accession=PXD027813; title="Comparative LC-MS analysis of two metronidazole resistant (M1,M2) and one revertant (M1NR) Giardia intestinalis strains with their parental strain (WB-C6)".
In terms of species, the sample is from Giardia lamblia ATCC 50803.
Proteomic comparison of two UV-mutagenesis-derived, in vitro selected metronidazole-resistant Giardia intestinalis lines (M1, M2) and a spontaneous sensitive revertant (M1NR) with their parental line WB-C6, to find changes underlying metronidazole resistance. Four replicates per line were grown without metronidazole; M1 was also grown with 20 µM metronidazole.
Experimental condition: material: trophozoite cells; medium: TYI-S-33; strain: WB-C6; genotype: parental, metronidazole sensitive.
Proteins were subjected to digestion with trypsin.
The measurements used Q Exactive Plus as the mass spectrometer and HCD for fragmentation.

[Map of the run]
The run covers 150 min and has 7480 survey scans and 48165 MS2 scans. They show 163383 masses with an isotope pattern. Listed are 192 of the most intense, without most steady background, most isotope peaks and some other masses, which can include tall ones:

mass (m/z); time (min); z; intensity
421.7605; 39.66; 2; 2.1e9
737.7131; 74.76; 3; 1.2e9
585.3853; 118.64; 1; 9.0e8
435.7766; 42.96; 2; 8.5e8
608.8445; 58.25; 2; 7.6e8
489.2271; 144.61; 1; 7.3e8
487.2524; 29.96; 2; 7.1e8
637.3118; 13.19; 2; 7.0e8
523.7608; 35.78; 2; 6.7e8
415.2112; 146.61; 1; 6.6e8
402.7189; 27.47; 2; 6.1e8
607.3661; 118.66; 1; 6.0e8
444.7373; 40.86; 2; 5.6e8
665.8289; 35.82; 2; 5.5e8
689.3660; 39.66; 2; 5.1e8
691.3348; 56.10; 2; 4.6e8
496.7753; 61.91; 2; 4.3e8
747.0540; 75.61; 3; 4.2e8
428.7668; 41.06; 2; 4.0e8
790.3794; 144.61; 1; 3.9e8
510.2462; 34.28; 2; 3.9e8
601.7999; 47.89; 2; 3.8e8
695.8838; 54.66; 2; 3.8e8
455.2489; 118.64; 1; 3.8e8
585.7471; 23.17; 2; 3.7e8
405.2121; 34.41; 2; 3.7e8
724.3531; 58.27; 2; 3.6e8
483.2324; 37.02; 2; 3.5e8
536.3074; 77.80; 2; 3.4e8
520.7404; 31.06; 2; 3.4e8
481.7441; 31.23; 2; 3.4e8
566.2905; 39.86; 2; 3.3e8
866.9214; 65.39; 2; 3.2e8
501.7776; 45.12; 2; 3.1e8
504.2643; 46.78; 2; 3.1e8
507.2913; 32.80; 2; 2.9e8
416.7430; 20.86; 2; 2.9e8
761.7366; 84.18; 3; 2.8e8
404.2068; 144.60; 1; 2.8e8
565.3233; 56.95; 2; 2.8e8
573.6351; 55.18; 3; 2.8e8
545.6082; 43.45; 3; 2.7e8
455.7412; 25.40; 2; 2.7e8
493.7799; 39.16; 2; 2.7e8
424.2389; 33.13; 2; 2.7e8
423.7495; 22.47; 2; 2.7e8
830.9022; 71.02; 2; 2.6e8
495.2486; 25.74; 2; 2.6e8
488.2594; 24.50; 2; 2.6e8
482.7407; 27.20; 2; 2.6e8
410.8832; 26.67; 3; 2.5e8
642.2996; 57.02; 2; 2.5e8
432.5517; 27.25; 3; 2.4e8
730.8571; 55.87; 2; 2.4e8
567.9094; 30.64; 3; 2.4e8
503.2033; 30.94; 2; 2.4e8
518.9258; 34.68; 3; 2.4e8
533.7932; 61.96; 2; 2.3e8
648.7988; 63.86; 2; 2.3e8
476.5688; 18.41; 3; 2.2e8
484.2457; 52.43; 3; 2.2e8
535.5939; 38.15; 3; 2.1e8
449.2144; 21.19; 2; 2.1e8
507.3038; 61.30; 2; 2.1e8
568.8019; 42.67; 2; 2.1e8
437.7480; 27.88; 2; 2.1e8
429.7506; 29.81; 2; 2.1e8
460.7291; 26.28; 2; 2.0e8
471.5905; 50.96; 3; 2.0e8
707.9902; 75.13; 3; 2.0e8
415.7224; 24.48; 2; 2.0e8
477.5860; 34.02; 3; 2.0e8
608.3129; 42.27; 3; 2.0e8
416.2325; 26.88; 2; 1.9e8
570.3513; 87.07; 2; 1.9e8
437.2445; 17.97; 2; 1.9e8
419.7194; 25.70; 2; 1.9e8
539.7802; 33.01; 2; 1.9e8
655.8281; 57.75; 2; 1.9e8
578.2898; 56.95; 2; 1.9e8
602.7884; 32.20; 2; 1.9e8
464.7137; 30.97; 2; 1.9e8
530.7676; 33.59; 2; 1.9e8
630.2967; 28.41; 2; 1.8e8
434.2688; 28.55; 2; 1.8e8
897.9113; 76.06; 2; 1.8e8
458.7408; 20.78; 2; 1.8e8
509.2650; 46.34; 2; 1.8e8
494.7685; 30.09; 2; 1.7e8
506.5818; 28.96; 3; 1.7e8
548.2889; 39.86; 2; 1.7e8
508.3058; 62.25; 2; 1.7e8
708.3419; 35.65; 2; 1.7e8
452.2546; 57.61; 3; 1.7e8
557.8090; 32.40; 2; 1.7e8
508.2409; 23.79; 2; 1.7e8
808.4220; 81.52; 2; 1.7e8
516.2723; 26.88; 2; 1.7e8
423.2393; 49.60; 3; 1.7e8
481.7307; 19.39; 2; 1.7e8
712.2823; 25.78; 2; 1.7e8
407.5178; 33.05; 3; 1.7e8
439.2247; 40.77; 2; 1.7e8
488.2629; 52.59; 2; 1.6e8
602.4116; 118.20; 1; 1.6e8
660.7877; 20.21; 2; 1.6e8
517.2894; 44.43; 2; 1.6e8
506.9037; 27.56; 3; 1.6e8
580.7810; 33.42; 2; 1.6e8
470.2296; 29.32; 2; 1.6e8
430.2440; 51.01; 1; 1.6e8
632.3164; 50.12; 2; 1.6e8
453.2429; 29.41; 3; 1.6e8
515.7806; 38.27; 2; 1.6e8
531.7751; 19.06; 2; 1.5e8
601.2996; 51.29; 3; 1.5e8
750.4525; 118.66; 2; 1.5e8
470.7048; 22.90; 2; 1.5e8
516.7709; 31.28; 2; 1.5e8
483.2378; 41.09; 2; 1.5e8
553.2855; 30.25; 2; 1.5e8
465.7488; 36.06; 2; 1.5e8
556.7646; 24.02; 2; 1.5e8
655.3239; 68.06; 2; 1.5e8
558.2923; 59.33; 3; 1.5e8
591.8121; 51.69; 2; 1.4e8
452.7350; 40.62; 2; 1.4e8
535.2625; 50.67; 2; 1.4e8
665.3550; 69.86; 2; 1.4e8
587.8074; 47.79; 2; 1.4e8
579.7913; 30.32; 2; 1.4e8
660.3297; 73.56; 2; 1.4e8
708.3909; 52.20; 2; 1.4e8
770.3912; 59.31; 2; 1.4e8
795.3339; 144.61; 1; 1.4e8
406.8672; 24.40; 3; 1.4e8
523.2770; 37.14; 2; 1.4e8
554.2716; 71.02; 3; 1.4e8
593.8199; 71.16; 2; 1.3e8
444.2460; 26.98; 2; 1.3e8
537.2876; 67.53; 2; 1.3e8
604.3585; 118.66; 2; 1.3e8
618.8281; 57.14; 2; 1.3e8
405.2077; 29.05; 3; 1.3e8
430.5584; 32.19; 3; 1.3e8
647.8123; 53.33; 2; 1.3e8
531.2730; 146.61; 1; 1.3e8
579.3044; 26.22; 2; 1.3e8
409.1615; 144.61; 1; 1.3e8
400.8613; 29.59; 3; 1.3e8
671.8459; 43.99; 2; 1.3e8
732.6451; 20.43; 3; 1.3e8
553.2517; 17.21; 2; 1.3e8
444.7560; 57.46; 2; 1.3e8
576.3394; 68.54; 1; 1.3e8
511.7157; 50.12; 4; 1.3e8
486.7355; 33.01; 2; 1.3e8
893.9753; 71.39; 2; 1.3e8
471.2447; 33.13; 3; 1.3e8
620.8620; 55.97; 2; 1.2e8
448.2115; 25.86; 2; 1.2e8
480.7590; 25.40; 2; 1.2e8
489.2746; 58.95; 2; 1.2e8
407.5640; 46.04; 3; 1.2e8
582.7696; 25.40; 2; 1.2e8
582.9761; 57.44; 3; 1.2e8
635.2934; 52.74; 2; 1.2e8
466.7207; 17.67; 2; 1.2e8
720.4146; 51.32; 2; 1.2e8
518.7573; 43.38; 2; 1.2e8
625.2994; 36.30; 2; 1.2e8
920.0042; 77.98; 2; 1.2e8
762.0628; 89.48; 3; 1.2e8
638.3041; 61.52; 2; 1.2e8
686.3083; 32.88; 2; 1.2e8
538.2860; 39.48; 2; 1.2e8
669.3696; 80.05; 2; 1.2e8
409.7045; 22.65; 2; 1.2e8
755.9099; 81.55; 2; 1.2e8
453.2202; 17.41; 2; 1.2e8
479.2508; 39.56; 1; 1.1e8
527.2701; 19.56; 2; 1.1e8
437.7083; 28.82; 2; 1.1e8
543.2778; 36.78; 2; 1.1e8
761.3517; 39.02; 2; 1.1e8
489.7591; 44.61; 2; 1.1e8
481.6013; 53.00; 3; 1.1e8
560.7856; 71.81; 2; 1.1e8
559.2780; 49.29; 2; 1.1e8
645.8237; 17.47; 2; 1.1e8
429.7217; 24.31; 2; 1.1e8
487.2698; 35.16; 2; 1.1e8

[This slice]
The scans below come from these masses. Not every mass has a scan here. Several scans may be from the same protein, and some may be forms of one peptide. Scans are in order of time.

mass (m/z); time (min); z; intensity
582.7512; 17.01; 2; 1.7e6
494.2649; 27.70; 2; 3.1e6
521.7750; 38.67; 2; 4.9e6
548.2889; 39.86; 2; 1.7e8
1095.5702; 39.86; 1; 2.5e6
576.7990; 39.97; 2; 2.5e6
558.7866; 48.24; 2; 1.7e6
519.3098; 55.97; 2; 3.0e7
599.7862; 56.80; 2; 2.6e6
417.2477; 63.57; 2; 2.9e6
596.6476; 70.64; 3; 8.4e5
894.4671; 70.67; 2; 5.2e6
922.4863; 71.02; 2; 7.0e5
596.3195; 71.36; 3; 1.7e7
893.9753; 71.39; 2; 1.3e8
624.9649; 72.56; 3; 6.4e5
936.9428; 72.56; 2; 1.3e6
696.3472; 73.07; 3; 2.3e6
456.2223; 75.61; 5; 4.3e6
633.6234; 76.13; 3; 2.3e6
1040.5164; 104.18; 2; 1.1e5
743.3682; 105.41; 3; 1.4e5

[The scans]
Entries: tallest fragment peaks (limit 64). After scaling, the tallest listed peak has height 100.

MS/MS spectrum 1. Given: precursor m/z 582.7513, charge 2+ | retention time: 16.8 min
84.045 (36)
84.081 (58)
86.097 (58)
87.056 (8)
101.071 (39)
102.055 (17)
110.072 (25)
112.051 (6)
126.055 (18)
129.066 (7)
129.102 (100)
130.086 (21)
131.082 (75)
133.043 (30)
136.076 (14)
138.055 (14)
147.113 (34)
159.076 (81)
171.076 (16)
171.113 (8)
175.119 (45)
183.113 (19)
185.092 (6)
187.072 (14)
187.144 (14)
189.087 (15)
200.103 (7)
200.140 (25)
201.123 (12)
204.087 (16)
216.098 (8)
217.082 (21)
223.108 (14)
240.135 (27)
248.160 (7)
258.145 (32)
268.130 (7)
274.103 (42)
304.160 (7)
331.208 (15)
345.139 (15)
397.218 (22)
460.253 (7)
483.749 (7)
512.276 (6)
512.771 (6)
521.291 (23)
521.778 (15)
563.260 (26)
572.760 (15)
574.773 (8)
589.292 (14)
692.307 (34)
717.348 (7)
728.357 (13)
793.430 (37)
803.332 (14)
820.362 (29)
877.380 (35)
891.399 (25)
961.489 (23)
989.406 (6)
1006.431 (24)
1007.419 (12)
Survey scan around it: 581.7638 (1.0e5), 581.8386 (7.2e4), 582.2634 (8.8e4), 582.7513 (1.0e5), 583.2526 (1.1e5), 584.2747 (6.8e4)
Identified fragments: 159.076 = b2; 131.082 = a2; 175.119 = y1; 274.103 = b3; 101.071 = imm. Q; 84.045 = imm. E-H2O; 692.307 = y5; 820.362 = y6; 563.260 = y4; 891.399 = y7; 1006.431 = y8; 102.055 = imm. E; 345.139 = b4; 803.332 = y6-NH3; 304.160 = y2; 989.406 = y8-NH3
Peptide call: SADAQEQMER
Probability: 99%
Competing matches: none
Protein: Uncharacterized protein (GL50803_0014567, A0A644F576)

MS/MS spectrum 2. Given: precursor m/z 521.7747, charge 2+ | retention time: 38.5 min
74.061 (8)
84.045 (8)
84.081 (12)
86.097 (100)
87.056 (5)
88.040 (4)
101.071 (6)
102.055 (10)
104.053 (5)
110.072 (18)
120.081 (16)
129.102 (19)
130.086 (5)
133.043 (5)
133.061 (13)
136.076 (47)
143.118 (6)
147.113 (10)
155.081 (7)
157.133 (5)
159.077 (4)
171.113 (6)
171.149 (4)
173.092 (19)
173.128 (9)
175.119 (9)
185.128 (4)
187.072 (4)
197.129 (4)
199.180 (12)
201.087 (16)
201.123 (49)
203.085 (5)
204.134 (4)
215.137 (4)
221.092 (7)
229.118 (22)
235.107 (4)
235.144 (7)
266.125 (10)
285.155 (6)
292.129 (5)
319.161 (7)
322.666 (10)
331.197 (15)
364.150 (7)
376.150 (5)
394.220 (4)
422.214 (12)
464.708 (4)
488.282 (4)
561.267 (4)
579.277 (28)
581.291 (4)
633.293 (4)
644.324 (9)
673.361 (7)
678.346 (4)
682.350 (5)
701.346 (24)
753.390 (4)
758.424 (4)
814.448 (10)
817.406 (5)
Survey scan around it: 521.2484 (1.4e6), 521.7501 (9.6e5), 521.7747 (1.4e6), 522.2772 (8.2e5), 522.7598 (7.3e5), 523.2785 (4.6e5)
Identified fragments: 86.097 = imm. L/I; 201.123 = a2; 701.346 = y7; 229.118 = b2; 129.102 = y1-H2O; 331.197 = y3; 84.081 = imm. K-NH3; 322.666 = y6++; 147.113 = y1; 644.324 = y6; 74.061 = imm. T; 130.086 = y1-NH3; 88.040 = a1
Peptide call: DIIGPTDPSK
Probability: 99%
Competing matches: none
Protein: Nucleoside diphosphate kinase (GL50803_0014135, A8BLA6)

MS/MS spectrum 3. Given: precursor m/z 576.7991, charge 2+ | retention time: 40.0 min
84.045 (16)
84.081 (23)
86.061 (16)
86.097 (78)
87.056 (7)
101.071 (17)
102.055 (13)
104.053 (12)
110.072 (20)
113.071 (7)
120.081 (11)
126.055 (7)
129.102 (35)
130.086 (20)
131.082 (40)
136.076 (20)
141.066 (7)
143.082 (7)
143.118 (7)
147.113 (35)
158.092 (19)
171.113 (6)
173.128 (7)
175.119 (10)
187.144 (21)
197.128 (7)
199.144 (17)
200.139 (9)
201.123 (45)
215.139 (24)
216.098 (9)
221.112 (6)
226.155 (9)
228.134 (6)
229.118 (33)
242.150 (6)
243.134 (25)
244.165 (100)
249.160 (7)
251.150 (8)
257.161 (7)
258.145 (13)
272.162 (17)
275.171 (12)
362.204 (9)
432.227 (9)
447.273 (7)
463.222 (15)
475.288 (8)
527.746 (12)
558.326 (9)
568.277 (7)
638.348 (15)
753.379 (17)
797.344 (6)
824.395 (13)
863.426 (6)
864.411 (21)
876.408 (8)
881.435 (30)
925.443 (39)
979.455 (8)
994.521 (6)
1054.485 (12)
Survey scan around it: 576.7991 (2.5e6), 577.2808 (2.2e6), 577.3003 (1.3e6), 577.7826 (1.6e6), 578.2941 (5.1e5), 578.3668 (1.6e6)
Identified fragments: 244.165 = a2; 86.097 = imm. L/I; 201.123 = SI internal; 131.082 = a1; 147.113 = y1; 129.102 = y1-H2O; 881.435 = y7; 84.081 = imm. K-NH3; 864.411 = y7-NH3; 136.076 = imm. Y; 130.086 = y1-NH3; 272.162 = b2; 101.071 = imm. Q; 753.379 = y6; 84.045 = imm. Q-NH3; 638.348 = y5; 258.145 = y2-NH3; 275.171 = y2; 475.288 = y4; 173.128 = SI-CO internal; 257.161 = y2-H2O; 863.426 = y7-H2O; 994.521 = y8; 242.150 = LQ internal
Peptide call: (cam)-TLQDYSIQK
Probability: 75%
Competing matches: none
Protein: Ubiquitin (GL50803_007110, A8BJ08), if the peptide is right

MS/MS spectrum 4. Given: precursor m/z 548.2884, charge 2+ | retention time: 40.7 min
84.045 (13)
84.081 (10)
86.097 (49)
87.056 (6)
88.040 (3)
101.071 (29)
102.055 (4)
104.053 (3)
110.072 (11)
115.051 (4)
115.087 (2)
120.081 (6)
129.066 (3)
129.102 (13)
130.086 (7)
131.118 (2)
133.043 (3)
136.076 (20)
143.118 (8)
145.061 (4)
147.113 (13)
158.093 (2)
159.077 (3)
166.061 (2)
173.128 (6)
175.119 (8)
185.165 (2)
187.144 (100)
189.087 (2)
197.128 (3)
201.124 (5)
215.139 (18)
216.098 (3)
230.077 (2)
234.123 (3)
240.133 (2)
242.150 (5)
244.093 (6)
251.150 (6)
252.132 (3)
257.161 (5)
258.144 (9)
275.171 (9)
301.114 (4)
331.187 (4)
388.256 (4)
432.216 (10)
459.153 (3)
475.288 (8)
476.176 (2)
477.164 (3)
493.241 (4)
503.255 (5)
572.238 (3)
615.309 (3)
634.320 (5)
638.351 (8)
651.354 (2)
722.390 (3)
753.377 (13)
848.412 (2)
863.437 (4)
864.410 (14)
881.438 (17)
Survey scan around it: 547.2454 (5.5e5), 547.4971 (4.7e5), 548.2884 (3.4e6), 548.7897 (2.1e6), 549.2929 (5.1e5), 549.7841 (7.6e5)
Identified fragments: 187.144 = a2; 86.097 = imm. L/I; 101.071 = imm. Q; 136.076 = imm. Y; 215.139 = b2; 881.438 = y7; 864.410 = y7-NH3; 147.113 = y1; 84.045 = imm. Q-NH3; 129.102 = y1-H2O; 753.377 = y6; 432.216 = y7-H2O++; 84.081 = imm. K-NH3; 258.144 = y2-NH3; 275.171 = y2; 638.351 = y5; 475.288 = y4; 130.086 = y1-NH3; 173.128 = SI-CO internal; 244.093 = QD internal; 201.124 = SI internal; 242.150 = LQ internal; 257.161 = y2-H2O; 388.256 = y3; 197.128 = b2-H2O; 216.098 = QD-CO internal; 88.040 = imm. D
Peptide call: TLQDYSIQK
Probability: 99%
Competing matches: none
Protein: Ubiquitin (GL50803_007110, A8BJ08)

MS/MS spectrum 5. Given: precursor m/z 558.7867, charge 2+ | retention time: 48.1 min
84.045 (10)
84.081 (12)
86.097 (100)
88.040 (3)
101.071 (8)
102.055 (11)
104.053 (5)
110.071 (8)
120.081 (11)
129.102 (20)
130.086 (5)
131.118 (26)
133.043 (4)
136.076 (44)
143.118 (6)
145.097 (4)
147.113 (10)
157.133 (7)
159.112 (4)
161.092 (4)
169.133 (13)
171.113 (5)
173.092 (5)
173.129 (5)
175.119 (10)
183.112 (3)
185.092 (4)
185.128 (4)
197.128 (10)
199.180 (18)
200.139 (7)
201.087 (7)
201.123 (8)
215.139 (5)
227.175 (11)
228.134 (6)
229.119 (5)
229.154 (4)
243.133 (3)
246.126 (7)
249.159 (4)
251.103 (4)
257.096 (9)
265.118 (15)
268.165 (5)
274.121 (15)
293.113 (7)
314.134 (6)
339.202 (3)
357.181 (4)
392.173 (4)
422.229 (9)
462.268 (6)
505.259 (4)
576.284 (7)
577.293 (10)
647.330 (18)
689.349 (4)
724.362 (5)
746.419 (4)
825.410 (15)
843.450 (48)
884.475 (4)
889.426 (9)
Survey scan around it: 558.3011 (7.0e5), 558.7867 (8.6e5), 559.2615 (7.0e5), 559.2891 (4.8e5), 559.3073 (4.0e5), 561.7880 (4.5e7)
Identified fragments: 86.097 = imm. L/I; 843.450 = y8; 647.330 = y6; 274.121 = b2; 175.119 = y1; 422.229 = y8++; 246.126 = a2; 576.284 = y5; 268.165 = PVA internal; 505.259 = y4; 392.173 = y3; 133.043 = imm. C(cam); 339.202 = PVAA internal
Peptide call: LC(cam)PVAAIGC(cam)R
Probability: 90%
Competing matches: none
Protein: Nucleoside diphosphate kinase (GL50803_0014135, A8BLA6)

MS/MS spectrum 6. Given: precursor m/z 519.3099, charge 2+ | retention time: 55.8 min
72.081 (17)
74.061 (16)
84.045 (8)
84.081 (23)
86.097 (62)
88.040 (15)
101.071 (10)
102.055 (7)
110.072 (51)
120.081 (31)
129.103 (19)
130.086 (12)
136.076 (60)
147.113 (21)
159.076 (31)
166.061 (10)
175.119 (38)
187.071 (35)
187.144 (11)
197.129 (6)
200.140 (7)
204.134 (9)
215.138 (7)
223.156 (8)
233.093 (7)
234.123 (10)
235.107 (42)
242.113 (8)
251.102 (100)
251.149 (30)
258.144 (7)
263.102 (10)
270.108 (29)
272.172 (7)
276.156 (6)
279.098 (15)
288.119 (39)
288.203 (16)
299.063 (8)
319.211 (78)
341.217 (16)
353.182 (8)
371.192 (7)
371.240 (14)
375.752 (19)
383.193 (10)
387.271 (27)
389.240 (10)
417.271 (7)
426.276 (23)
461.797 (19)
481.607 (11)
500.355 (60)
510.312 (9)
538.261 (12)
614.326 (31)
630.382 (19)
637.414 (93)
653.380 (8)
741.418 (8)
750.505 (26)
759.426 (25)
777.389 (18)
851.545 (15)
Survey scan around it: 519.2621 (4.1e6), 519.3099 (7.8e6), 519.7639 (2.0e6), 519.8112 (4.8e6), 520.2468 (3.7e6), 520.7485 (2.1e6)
Identified fragments: 637.414 = y5; 319.211 = y5++; 86.097 = imm. L/I; 500.355 = y4; 110.072 = imm. H; 288.119 = b3; 175.119 = y1; 187.071 = b2; 159.076 = a2; 251.149 = LH internal; 270.108 = b3-H2O; 387.271 = y3; 426.276 = y7++; 375.752 = y6++; 461.797 = y8++; 72.081 = imm. V; 74.061 = imm. T; 288.203 = y2; 88.040 = a1; 851.545 = y7; 538.261 = b5; 187.144 = TL-CO internal; 383.193 = b4-H2O; 223.156 = LH-CO internal; 417.271 = y7-H2O++; 215.138 = TL internal; 197.129 = TL-H2O internal
Peptide call: DATLHLVLR
Probability: 99%
Competing matches: none
Protein: Ubiquitin (GL50803_007110, A8BJ08)

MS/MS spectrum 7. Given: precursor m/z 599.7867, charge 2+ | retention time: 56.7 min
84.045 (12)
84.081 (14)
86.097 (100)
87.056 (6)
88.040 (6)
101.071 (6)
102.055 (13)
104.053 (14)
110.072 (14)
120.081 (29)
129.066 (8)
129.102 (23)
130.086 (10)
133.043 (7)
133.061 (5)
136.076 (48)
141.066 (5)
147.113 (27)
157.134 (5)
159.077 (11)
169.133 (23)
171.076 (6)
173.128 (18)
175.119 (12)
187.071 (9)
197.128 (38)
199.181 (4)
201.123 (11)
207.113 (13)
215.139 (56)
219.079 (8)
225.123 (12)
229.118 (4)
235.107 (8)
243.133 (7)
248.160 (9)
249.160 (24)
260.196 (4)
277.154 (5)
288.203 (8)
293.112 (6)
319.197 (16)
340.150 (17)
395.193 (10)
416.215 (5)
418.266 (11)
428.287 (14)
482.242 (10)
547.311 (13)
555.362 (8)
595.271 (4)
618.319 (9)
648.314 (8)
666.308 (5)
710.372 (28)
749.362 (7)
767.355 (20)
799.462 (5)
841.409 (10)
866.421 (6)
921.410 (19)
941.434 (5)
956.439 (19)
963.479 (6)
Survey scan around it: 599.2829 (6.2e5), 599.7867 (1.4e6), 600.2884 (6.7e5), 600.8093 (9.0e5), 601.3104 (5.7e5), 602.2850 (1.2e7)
Identified fragments: 86.097 = imm. L/I; 215.139 = a2; 136.076 = imm. Y; 710.372 = y6; 147.113 = y1; 129.102 = y1-H2O; 956.439 = y8; 340.150 = b3-H2O; 319.197 = y3; 84.081 = imm. K-NH3; 104.053 = imm. M; 102.055 = a1; 547.311 = y5; 84.045 = imm. E-H2O; 225.123 = b2-H2O; 418.266 = y4; 201.123 = ID-CO internal; 841.409 = y7; 130.086 = y1-NH3; 248.160 = y2; 243.133 = b2; 88.040 = imm. D; 293.112 = YE internal; 229.118 = ID internal
Peptide call: EIDMYEVATK
Probability: 99%
Competing matches: none
Protein: Nucleoside diphosphate kinase (GL50803_0014135, A8BLA6)

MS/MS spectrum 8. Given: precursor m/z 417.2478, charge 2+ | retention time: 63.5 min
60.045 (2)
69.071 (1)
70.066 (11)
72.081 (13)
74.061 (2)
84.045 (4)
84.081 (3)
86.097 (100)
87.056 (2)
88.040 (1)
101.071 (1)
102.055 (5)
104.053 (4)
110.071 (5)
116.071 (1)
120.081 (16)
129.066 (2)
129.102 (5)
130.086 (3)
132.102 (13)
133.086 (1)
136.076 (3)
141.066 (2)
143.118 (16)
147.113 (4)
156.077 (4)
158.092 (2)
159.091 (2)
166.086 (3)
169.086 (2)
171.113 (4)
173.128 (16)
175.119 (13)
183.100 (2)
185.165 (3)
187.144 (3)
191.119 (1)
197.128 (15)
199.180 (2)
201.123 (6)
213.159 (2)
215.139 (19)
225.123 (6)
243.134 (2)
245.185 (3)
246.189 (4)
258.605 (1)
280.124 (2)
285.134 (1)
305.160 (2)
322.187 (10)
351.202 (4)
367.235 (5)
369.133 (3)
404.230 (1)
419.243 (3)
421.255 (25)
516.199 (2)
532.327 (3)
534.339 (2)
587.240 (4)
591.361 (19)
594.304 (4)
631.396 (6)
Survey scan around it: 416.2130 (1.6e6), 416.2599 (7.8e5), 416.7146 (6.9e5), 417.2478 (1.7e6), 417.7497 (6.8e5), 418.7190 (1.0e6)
Identified fragments: 86.097 = imm. L/I; 421.255 = y3; 215.139 = a2; 591.361 = y5; 120.081 = imm. F; 143.118 = LG-CO internal; 72.081 = imm. V; 175.119 = y1; 322.187 = y2; 225.123 = b2-H2O; 102.055 = a1; 171.113 = LG internal; 84.045 = imm. E-H2O; 185.165 = IV-CO internal; 305.160 = y2-NH3; 534.339 = y4; 158.092 = y1-NH3; 213.159 = IV internal; 243.134 = b2; 404.230 = y3-NH3
Peptide call: ELGIVFR
Probability: 98%
Competing matches: none
Protein: Nucleoside diphosphate kinase (GL50803_0014135, A8BLA6)

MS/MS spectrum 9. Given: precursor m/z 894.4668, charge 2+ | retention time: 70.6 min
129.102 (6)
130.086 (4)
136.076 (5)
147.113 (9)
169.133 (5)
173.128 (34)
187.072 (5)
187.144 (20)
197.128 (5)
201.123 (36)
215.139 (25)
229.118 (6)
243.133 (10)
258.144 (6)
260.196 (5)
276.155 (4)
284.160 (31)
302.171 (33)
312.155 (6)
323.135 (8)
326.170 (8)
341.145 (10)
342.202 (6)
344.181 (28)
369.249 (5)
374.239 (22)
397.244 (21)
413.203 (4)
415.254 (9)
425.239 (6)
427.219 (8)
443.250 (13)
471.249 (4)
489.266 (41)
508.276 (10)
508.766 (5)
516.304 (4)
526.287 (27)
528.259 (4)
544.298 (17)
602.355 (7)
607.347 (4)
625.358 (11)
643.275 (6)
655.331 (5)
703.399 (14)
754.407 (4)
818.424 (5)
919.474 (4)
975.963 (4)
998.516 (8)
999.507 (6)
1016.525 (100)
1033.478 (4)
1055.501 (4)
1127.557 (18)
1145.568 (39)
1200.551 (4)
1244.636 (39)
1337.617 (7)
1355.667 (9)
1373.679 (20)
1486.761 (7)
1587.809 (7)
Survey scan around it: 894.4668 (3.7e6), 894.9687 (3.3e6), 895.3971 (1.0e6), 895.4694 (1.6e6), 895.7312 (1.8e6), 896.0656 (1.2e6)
Identified fragments: 1016.525 = y9; 489.266 = y4; 1145.568 = y10; 1244.636 = y11; 201.123 = b2; 173.128 = a2; 302.171 = b3; 284.160 = b3-H2O; 344.181 = TLE internal; 526.287 = b5-H2O; 215.139 = TL internal; 374.239 = y3; 397.244 = b4-H2O; 1373.679 = y12; 187.144 = TL-CO internal; 1127.557 = y10-H2O; 544.298 = b5; 703.399 = y6; 443.250 = VTLE internal; 625.358 = b6-H2O; 243.133 = LE internal; 415.254 = b4; 1355.667 = y12-H2O; 147.113 = y1; 326.170 = VEP internal; 427.219 = VEPT internal; 998.516 = y9-H2O; 1587.809 = y14; 602.355 = y5; 1486.761 = y13; 999.507 = y9-NH3; 129.102 = y1-H2O; 342.202 = LEV internal; 229.118 = EV internal; 508.766 = y9++; 197.128 = TL-H2O internal; 818.424 = y7; 260.196 = y2; 516.304 = a5; 919.474 = y8; 130.086 = y1-NH3
Peptide call: TVTLEVEPTDTIN(deam)NIK
Probability: 98%
Competing matches: none
Protein: Ubiquitin (GL50803_007110, A8BJ08)

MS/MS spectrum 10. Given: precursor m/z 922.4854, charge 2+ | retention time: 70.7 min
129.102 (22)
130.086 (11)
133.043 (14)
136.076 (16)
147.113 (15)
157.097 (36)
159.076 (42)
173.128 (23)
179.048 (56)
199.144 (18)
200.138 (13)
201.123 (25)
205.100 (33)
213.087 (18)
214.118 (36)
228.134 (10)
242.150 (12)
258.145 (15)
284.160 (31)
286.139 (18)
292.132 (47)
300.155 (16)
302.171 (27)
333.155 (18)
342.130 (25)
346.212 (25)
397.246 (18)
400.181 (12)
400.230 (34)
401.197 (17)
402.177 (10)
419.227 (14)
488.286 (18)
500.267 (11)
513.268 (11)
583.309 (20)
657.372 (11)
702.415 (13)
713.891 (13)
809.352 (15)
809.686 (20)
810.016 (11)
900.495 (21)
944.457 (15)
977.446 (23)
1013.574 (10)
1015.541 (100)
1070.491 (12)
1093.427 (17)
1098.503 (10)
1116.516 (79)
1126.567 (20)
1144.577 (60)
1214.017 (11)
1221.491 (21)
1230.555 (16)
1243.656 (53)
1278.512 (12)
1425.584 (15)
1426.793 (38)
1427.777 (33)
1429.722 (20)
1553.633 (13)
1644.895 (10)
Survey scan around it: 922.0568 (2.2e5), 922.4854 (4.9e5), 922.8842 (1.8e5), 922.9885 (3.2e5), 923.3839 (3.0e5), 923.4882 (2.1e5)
Compared with scan 9, the neutral mass is about 56.04 Da heavier. Shared peaks include that scan's b2, b3 and y1. Moved by the same mass: that scan's y12 to 1429.722.
Identified fragments: 1015.541 = y9; 1144.577 = y10; 1243.656 = y11; 284.160 = b3-H2O; 302.171 = b3; 201.123 = b2; 173.128 = a2; 129.102 = y1-H2O; 583.309 = b5-H2O; 1429.722 = y12; 1126.567 = y10-H2O; 488.286 = y4; 397.246 = b4-H2O; 147.113 = y1; 702.415 = y6; 130.086 = y1-NH3
Peptide call: TVTLE(cam)VEPTDTINNIK
Probability: 90%
Competing matches: none
Protein: Ubiquitin (GL50803_007110, A8BJ08)

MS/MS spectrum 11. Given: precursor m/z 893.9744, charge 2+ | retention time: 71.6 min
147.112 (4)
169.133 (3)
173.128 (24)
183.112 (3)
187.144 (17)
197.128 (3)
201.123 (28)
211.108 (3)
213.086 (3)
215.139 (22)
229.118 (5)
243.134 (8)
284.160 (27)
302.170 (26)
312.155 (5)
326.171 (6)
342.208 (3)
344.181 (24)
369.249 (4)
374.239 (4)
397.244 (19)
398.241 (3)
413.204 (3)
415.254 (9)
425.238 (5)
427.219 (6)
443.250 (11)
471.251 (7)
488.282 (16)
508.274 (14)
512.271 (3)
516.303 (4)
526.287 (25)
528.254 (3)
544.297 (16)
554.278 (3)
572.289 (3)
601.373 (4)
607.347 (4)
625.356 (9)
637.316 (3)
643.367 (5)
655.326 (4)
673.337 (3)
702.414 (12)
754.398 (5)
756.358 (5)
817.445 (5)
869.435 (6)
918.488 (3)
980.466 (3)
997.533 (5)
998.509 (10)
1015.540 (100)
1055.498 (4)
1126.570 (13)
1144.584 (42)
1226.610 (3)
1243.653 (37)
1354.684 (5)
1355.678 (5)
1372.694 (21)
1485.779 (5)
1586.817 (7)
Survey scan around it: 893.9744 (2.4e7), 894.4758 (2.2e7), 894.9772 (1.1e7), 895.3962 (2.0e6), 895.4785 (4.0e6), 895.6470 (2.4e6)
Against scan 10, this peptide measures about 57.02 Da lighter. Recurring here: scan 10's b2, b3, y1, y4, y6, y9, y10 and y11. Moved by the same mass: scan 10's y12 to 1372.694.
Identified fragments: 1015.540 = y9; 1144.584 = y10; 1243.653 = y11; 201.123 = b2; 284.160 = b3-H2O; 302.170 = b3; 526.287 = b5-H2O; 173.128 = a2; 344.181 = TLE internal; 215.139 = TL internal; 1372.694 = y12; 397.244 = b4-H2O; 187.144 = TL-CO internal; 488.282 = y4; 544.297 = b5; 508.274 = y9++; 1126.570 = y10-H2O; 702.414 = y6; 443.250 = VTLE internal; 998.509 = y9-NH3; 625.356 = b6-H2O; 415.254 = b4; 243.134 = LE internal; 471.251 = y4-NH3; 1586.817 = y14; 427.219 = VEPT internal; 326.171 = VEP internal; 229.118 = EV internal; 1355.678 = y12-NH3; 1354.684 = y12-H2O; 997.533 = y9-H2O; 817.445 = y7; 754.398 = b7-H2O; 643.367 = b6; 1485.779 = y13; 374.239 = y3; 147.112 = y1; 516.303 = a5; 183.112 = b2-H2O; 918.488 = y8; 197.128 = TL-H2O internal; 211.108 = EV-H2O internal
Peptide call: TVTLEVEPTDTINNIK
Probability: 99%
Competing matches: none
Protein: Ubiquitin (GL50803_007110, A8BJ08)

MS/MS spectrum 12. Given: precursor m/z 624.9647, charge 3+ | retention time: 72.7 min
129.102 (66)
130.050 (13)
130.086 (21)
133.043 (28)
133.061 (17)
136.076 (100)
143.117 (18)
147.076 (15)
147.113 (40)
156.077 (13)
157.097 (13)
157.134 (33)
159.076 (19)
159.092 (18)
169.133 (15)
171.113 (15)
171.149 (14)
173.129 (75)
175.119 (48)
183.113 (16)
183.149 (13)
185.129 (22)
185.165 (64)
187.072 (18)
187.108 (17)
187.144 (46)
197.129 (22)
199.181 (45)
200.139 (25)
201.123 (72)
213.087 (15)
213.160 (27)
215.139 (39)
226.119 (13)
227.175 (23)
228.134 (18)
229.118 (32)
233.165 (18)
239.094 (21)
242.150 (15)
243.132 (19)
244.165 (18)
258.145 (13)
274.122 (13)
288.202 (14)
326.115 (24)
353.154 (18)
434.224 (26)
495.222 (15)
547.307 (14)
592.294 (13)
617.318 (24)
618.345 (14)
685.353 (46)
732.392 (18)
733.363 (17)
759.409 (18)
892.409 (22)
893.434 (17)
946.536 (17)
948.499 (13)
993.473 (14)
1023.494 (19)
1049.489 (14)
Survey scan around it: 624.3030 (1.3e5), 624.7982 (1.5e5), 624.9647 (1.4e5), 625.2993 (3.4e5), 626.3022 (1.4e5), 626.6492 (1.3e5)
Identified fragments: 136.076 = imm. Y; 129.102 = y1-H2O; 185.165 = a2; 147.113 = y1; 133.043 = imm. C(cam); 213.160 = b2; 434.224 = y4; 892.409 = y8; 130.086 = y1-NH3; 732.392 = y7; 733.363 = b7; 547.307 = y5; 618.345 = y6; 993.473 = y9; 258.145 = y2-H2O
Peptide call: IVGYANDFTC(cam)NALSAEK
Probability: 99%
Competing matches: none
Protein: Nucleoside diphosphate kinase (GL50803_0014135, A8BLA6)

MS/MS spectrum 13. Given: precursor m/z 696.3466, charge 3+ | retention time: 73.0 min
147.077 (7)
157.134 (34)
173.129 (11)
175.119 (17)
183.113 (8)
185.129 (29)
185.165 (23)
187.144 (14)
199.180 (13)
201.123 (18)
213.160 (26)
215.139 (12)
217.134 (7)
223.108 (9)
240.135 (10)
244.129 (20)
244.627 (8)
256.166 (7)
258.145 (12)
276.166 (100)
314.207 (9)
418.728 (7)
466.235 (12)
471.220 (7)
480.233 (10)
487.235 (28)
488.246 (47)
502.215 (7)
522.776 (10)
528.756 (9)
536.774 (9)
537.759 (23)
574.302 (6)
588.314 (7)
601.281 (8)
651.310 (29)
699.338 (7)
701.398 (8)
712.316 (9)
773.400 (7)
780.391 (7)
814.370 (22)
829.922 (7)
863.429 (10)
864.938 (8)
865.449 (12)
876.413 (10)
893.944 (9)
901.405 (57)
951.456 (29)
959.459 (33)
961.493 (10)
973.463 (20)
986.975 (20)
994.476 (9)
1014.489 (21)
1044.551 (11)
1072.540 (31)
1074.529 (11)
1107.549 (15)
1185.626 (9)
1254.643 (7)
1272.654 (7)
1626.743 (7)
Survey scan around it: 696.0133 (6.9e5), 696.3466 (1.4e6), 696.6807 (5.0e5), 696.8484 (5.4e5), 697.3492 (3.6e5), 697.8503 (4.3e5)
Identified fragments: 276.166 = y2; 901.405 = y7; 488.246 = y4; 157.134 = a2; 959.459 = b8; 1072.540 = b9; 651.310 = y5; 951.456 = y15++; 185.129 = b2; 814.370 = y6; 1014.489 = y8; 986.975 = y16++; 201.123 = LS internal; 175.119 = y1; 173.129 = LS-CO internal; 1044.551 = a9; 480.233 = b8++; 536.774 = b9++; 1185.626 = b10; 314.207 = ILS internal; 893.944 = y14++; 244.627 = y4++; 183.113 = LS-H2O internal; 1272.654 = b11; 1254.643 = b11-H2O; 471.220 = y4-NH3; 699.338 = b6
Peptide call: IADQDRPYILSYYPDTR with an M+1 precursor
Probability: 99%
Competing matches: none
Protein: Nucleoside diphosphate kinase (GL50803_0014135, A8BLA6)

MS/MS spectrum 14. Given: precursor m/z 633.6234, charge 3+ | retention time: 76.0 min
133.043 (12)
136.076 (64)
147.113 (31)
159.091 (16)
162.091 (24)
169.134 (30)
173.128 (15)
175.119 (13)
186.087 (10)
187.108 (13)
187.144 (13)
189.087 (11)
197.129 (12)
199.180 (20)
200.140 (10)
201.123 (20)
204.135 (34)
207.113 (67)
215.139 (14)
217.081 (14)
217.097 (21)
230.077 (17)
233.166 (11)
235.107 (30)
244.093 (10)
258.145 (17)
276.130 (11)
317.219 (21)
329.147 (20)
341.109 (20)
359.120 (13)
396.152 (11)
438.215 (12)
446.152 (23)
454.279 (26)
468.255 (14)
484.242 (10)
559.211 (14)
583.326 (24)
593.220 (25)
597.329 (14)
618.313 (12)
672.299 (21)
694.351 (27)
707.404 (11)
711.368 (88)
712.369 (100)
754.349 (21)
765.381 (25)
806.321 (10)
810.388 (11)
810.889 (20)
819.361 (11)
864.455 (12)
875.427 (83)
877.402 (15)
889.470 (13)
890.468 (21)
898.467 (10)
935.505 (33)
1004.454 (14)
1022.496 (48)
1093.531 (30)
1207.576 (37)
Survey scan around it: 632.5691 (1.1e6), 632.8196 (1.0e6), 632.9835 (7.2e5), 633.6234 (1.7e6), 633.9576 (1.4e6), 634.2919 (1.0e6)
Identified fragments: 712.369 = y6; 875.427 = y7; 207.113 = a2; 136.076 = imm. Y; 1022.496 = y8; 1207.576 = y10; 204.135 = y2; 147.113 = y1; 1093.531 = y9; 235.107 = b2; 694.351 = y6-H2O; 454.279 = y4; 593.220 = b5; 583.326 = y5; 446.152 = SEND internal; 317.219 = y3; 217.097 = b2-H2O; 329.147 = NDV internal; 341.109 = END-H2O internal; 230.077 = ND internal; 217.081 = SE internal; 559.211 = YEEH internal; 359.120 = END internal; 187.108 = y2-NH3; 438.215 = y7++; 189.087 = SE-CO internal; 396.152 = EEH internal; 244.093 = EN internal; 186.087 = NA internal
Peptide call: FSENDVNAFYEEHIGK
Probability: 99%
Competing matches: none
Protein: Nucleoside diphosphate kinase (GL50803_0014135, A8BLA6)

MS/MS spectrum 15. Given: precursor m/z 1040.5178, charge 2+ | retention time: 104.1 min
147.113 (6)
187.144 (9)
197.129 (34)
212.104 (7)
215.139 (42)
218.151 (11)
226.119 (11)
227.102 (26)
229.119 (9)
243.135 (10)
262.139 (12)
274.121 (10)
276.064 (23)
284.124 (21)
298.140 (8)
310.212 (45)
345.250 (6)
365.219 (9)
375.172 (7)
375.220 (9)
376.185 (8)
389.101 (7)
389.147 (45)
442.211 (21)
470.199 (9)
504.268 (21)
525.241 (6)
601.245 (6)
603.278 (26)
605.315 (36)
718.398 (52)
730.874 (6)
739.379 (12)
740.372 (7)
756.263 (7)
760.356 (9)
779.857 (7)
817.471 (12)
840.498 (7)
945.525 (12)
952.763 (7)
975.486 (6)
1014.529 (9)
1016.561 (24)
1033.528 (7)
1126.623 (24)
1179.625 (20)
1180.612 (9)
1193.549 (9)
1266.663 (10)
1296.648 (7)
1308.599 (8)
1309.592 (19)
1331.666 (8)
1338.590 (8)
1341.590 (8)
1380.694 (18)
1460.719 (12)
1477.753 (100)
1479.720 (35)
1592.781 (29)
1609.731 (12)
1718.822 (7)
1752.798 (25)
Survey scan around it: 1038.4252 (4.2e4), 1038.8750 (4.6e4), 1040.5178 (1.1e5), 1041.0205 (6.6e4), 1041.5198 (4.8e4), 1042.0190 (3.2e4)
Identified fragments: 1477.753 = y13; 718.398 = y6; 310.212 = b3-H2O; 389.147 = LC(cam)D internal; 215.139 = b2; 605.315 = y5; 197.129 = b2-H2O; 1592.781 = y14; 603.278 = b5; 1752.798 = y15; 1016.561 = y9; 276.064 = C(cam)D internal; 504.268 = y4; 1179.625 = y10; 1380.694 = y12; 739.379 = y13++; 945.525 = y8; 817.471 = y7; 1460.719 = y13-NH3; 262.139 = y2; 274.121 = LC(cam) internal; 243.135 = EL internal; 1266.663 = y11; 187.144 = a2; 375.220 = y3; 229.119 = LD internal; 212.104 = PN internal; 375.172 = TLC(cam) internal; 147.113 = y1; 730.874 = y13-NH3++
Peptide call: LTLC(cam)DPNSYAQVLTELDK
Probability: 99%
Competing matches: none
Protein: CYTH domain-containing protein (GL50803_0017583, A8B4P8)

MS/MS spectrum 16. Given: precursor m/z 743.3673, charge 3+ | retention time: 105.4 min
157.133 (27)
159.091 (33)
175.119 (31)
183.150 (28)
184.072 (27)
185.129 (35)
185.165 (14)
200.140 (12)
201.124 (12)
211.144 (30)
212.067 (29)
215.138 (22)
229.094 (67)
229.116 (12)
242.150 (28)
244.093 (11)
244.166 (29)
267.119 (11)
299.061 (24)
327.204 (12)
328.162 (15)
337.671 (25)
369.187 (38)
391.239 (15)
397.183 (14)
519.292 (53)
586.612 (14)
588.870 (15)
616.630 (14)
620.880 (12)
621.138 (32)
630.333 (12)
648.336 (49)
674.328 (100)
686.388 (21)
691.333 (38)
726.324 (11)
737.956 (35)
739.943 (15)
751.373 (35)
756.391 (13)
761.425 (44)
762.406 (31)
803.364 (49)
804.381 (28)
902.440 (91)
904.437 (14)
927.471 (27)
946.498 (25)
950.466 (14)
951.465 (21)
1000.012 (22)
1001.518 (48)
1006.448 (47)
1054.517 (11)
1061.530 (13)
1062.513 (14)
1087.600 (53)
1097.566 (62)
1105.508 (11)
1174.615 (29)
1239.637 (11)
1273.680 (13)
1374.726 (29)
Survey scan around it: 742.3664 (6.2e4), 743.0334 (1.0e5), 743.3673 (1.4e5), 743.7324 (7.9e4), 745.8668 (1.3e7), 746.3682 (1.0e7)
Identified fragments: 229.094 = b2; 519.292 = y5; 648.336 = y6; 761.425 = y7; 1174.615 = y11; 212.067 = b2-NH3; 1374.726 = y13; 242.150 = GAL internal; 946.498 = y9; 1000.012 = y18++; 328.162 = b3; 391.239 = y3; 950.466 = y17++; 756.391 = y14++; 1061.530 = y10; 1273.680 = y12; 630.333 = y6-H2O
Peptide call: NNVC(cam)DLHTVLDNAIEGALMK with an M+1 precursor
Probability: 99%
Competing matches: none
Protein: CYTH domain-containing protein (GL50803_0017583, A8B4P8)

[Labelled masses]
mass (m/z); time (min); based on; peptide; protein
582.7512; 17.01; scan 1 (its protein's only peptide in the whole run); SADAQEQMER; Uncharacterized protein (A0A644F576) (rests on one peptide)
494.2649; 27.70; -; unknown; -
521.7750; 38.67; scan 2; DIIGPTDPSK; Nucleoside diphosphate kinase (A8BLA6)
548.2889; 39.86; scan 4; TLQDYSIQK; Ubiquitin (A8BJ08)
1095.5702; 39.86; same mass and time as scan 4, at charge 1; TLQDYSIQK; Ubiquitin (A8BJ08)
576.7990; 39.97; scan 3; (cam)-TLQDYSIQK (uncertain); Ubiquitin (A8BJ08), if the peptide is right
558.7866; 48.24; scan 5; LC(cam)PVAAIGC(cam)R; Nucleoside diphosphate kinase (A8BLA6)
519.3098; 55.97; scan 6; DATLHLVLR; Ubiquitin (A8BJ08)
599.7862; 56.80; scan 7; EIDMYEVATK; Nucleoside diphosphate kinase (A8BLA6)
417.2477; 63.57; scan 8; ELGIVFR; Nucleoside diphosphate kinase (A8BLA6)
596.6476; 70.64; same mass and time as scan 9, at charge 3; TVTLEVEPTDTIN(deam)NIK; Ubiquitin (A8BJ08)
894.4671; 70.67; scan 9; TVTLEVEPTDTIN(deam)NIK; Ubiquitin (A8BJ08)
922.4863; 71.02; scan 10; TVTLE(cam)VEPTDTINNIK; Ubiquitin (A8BJ08)
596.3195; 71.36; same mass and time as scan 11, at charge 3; TVTLEVEPTDTINNIK; Ubiquitin (A8BJ08)
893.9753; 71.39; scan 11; TVTLEVEPTDTINNIK; Ubiquitin (A8BJ08)
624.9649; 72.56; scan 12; IVGYANDFTC(cam)NALSAEK; Nucleoside diphosphate kinase (A8BLA6)
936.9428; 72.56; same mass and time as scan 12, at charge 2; IVGYANDFTC(cam)NALSAEK; Nucleoside diphosphate kinase (A8BLA6)
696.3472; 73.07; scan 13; IADQDRPYILSYYPDTR with an M+1 precursor; Nucleoside diphosphate kinase (A8BLA6)
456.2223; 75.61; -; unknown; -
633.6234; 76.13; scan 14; FSENDVNAFYEEHIGK; Nucleoside diphosphate kinase (A8BLA6)
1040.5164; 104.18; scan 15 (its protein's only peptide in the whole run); LTLC(cam)DPNSYAQVLTELDK; CYTH domain-containing protein (A8B4P8) (rests on one peptide)
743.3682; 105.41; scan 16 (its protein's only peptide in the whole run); NNVC(cam)DLHTVLDNAIEGALMK with an M+1 precursor; CYTH domain-containing protein (A8B4P8) (rests on one peptide)

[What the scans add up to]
- Scans 2, 5, 7, 8, 12, 13 and 14: 7 peptides of Nucleoside diphosphate kinase (GL50803_0014135, A8BLA6). These scans cover residues 16-42, 74-90, 131-146, 177-186 and 218-234 of its 387 residues.
- Scans 4, 6, 9, 10 and 11: 3 peptides of Ubiquitin (GL50803_007110, A8BJ08). These scans cover residues 17-32 and 60-77 of its 82 residues. Scan 3 may belong here too.
- Scans 15 and 16: 2 peptides of CYTH domain-containing protein (GL50803_0017583, A8B4P8). These scans cover residues 11-28 and 118-137 of its 251 residues.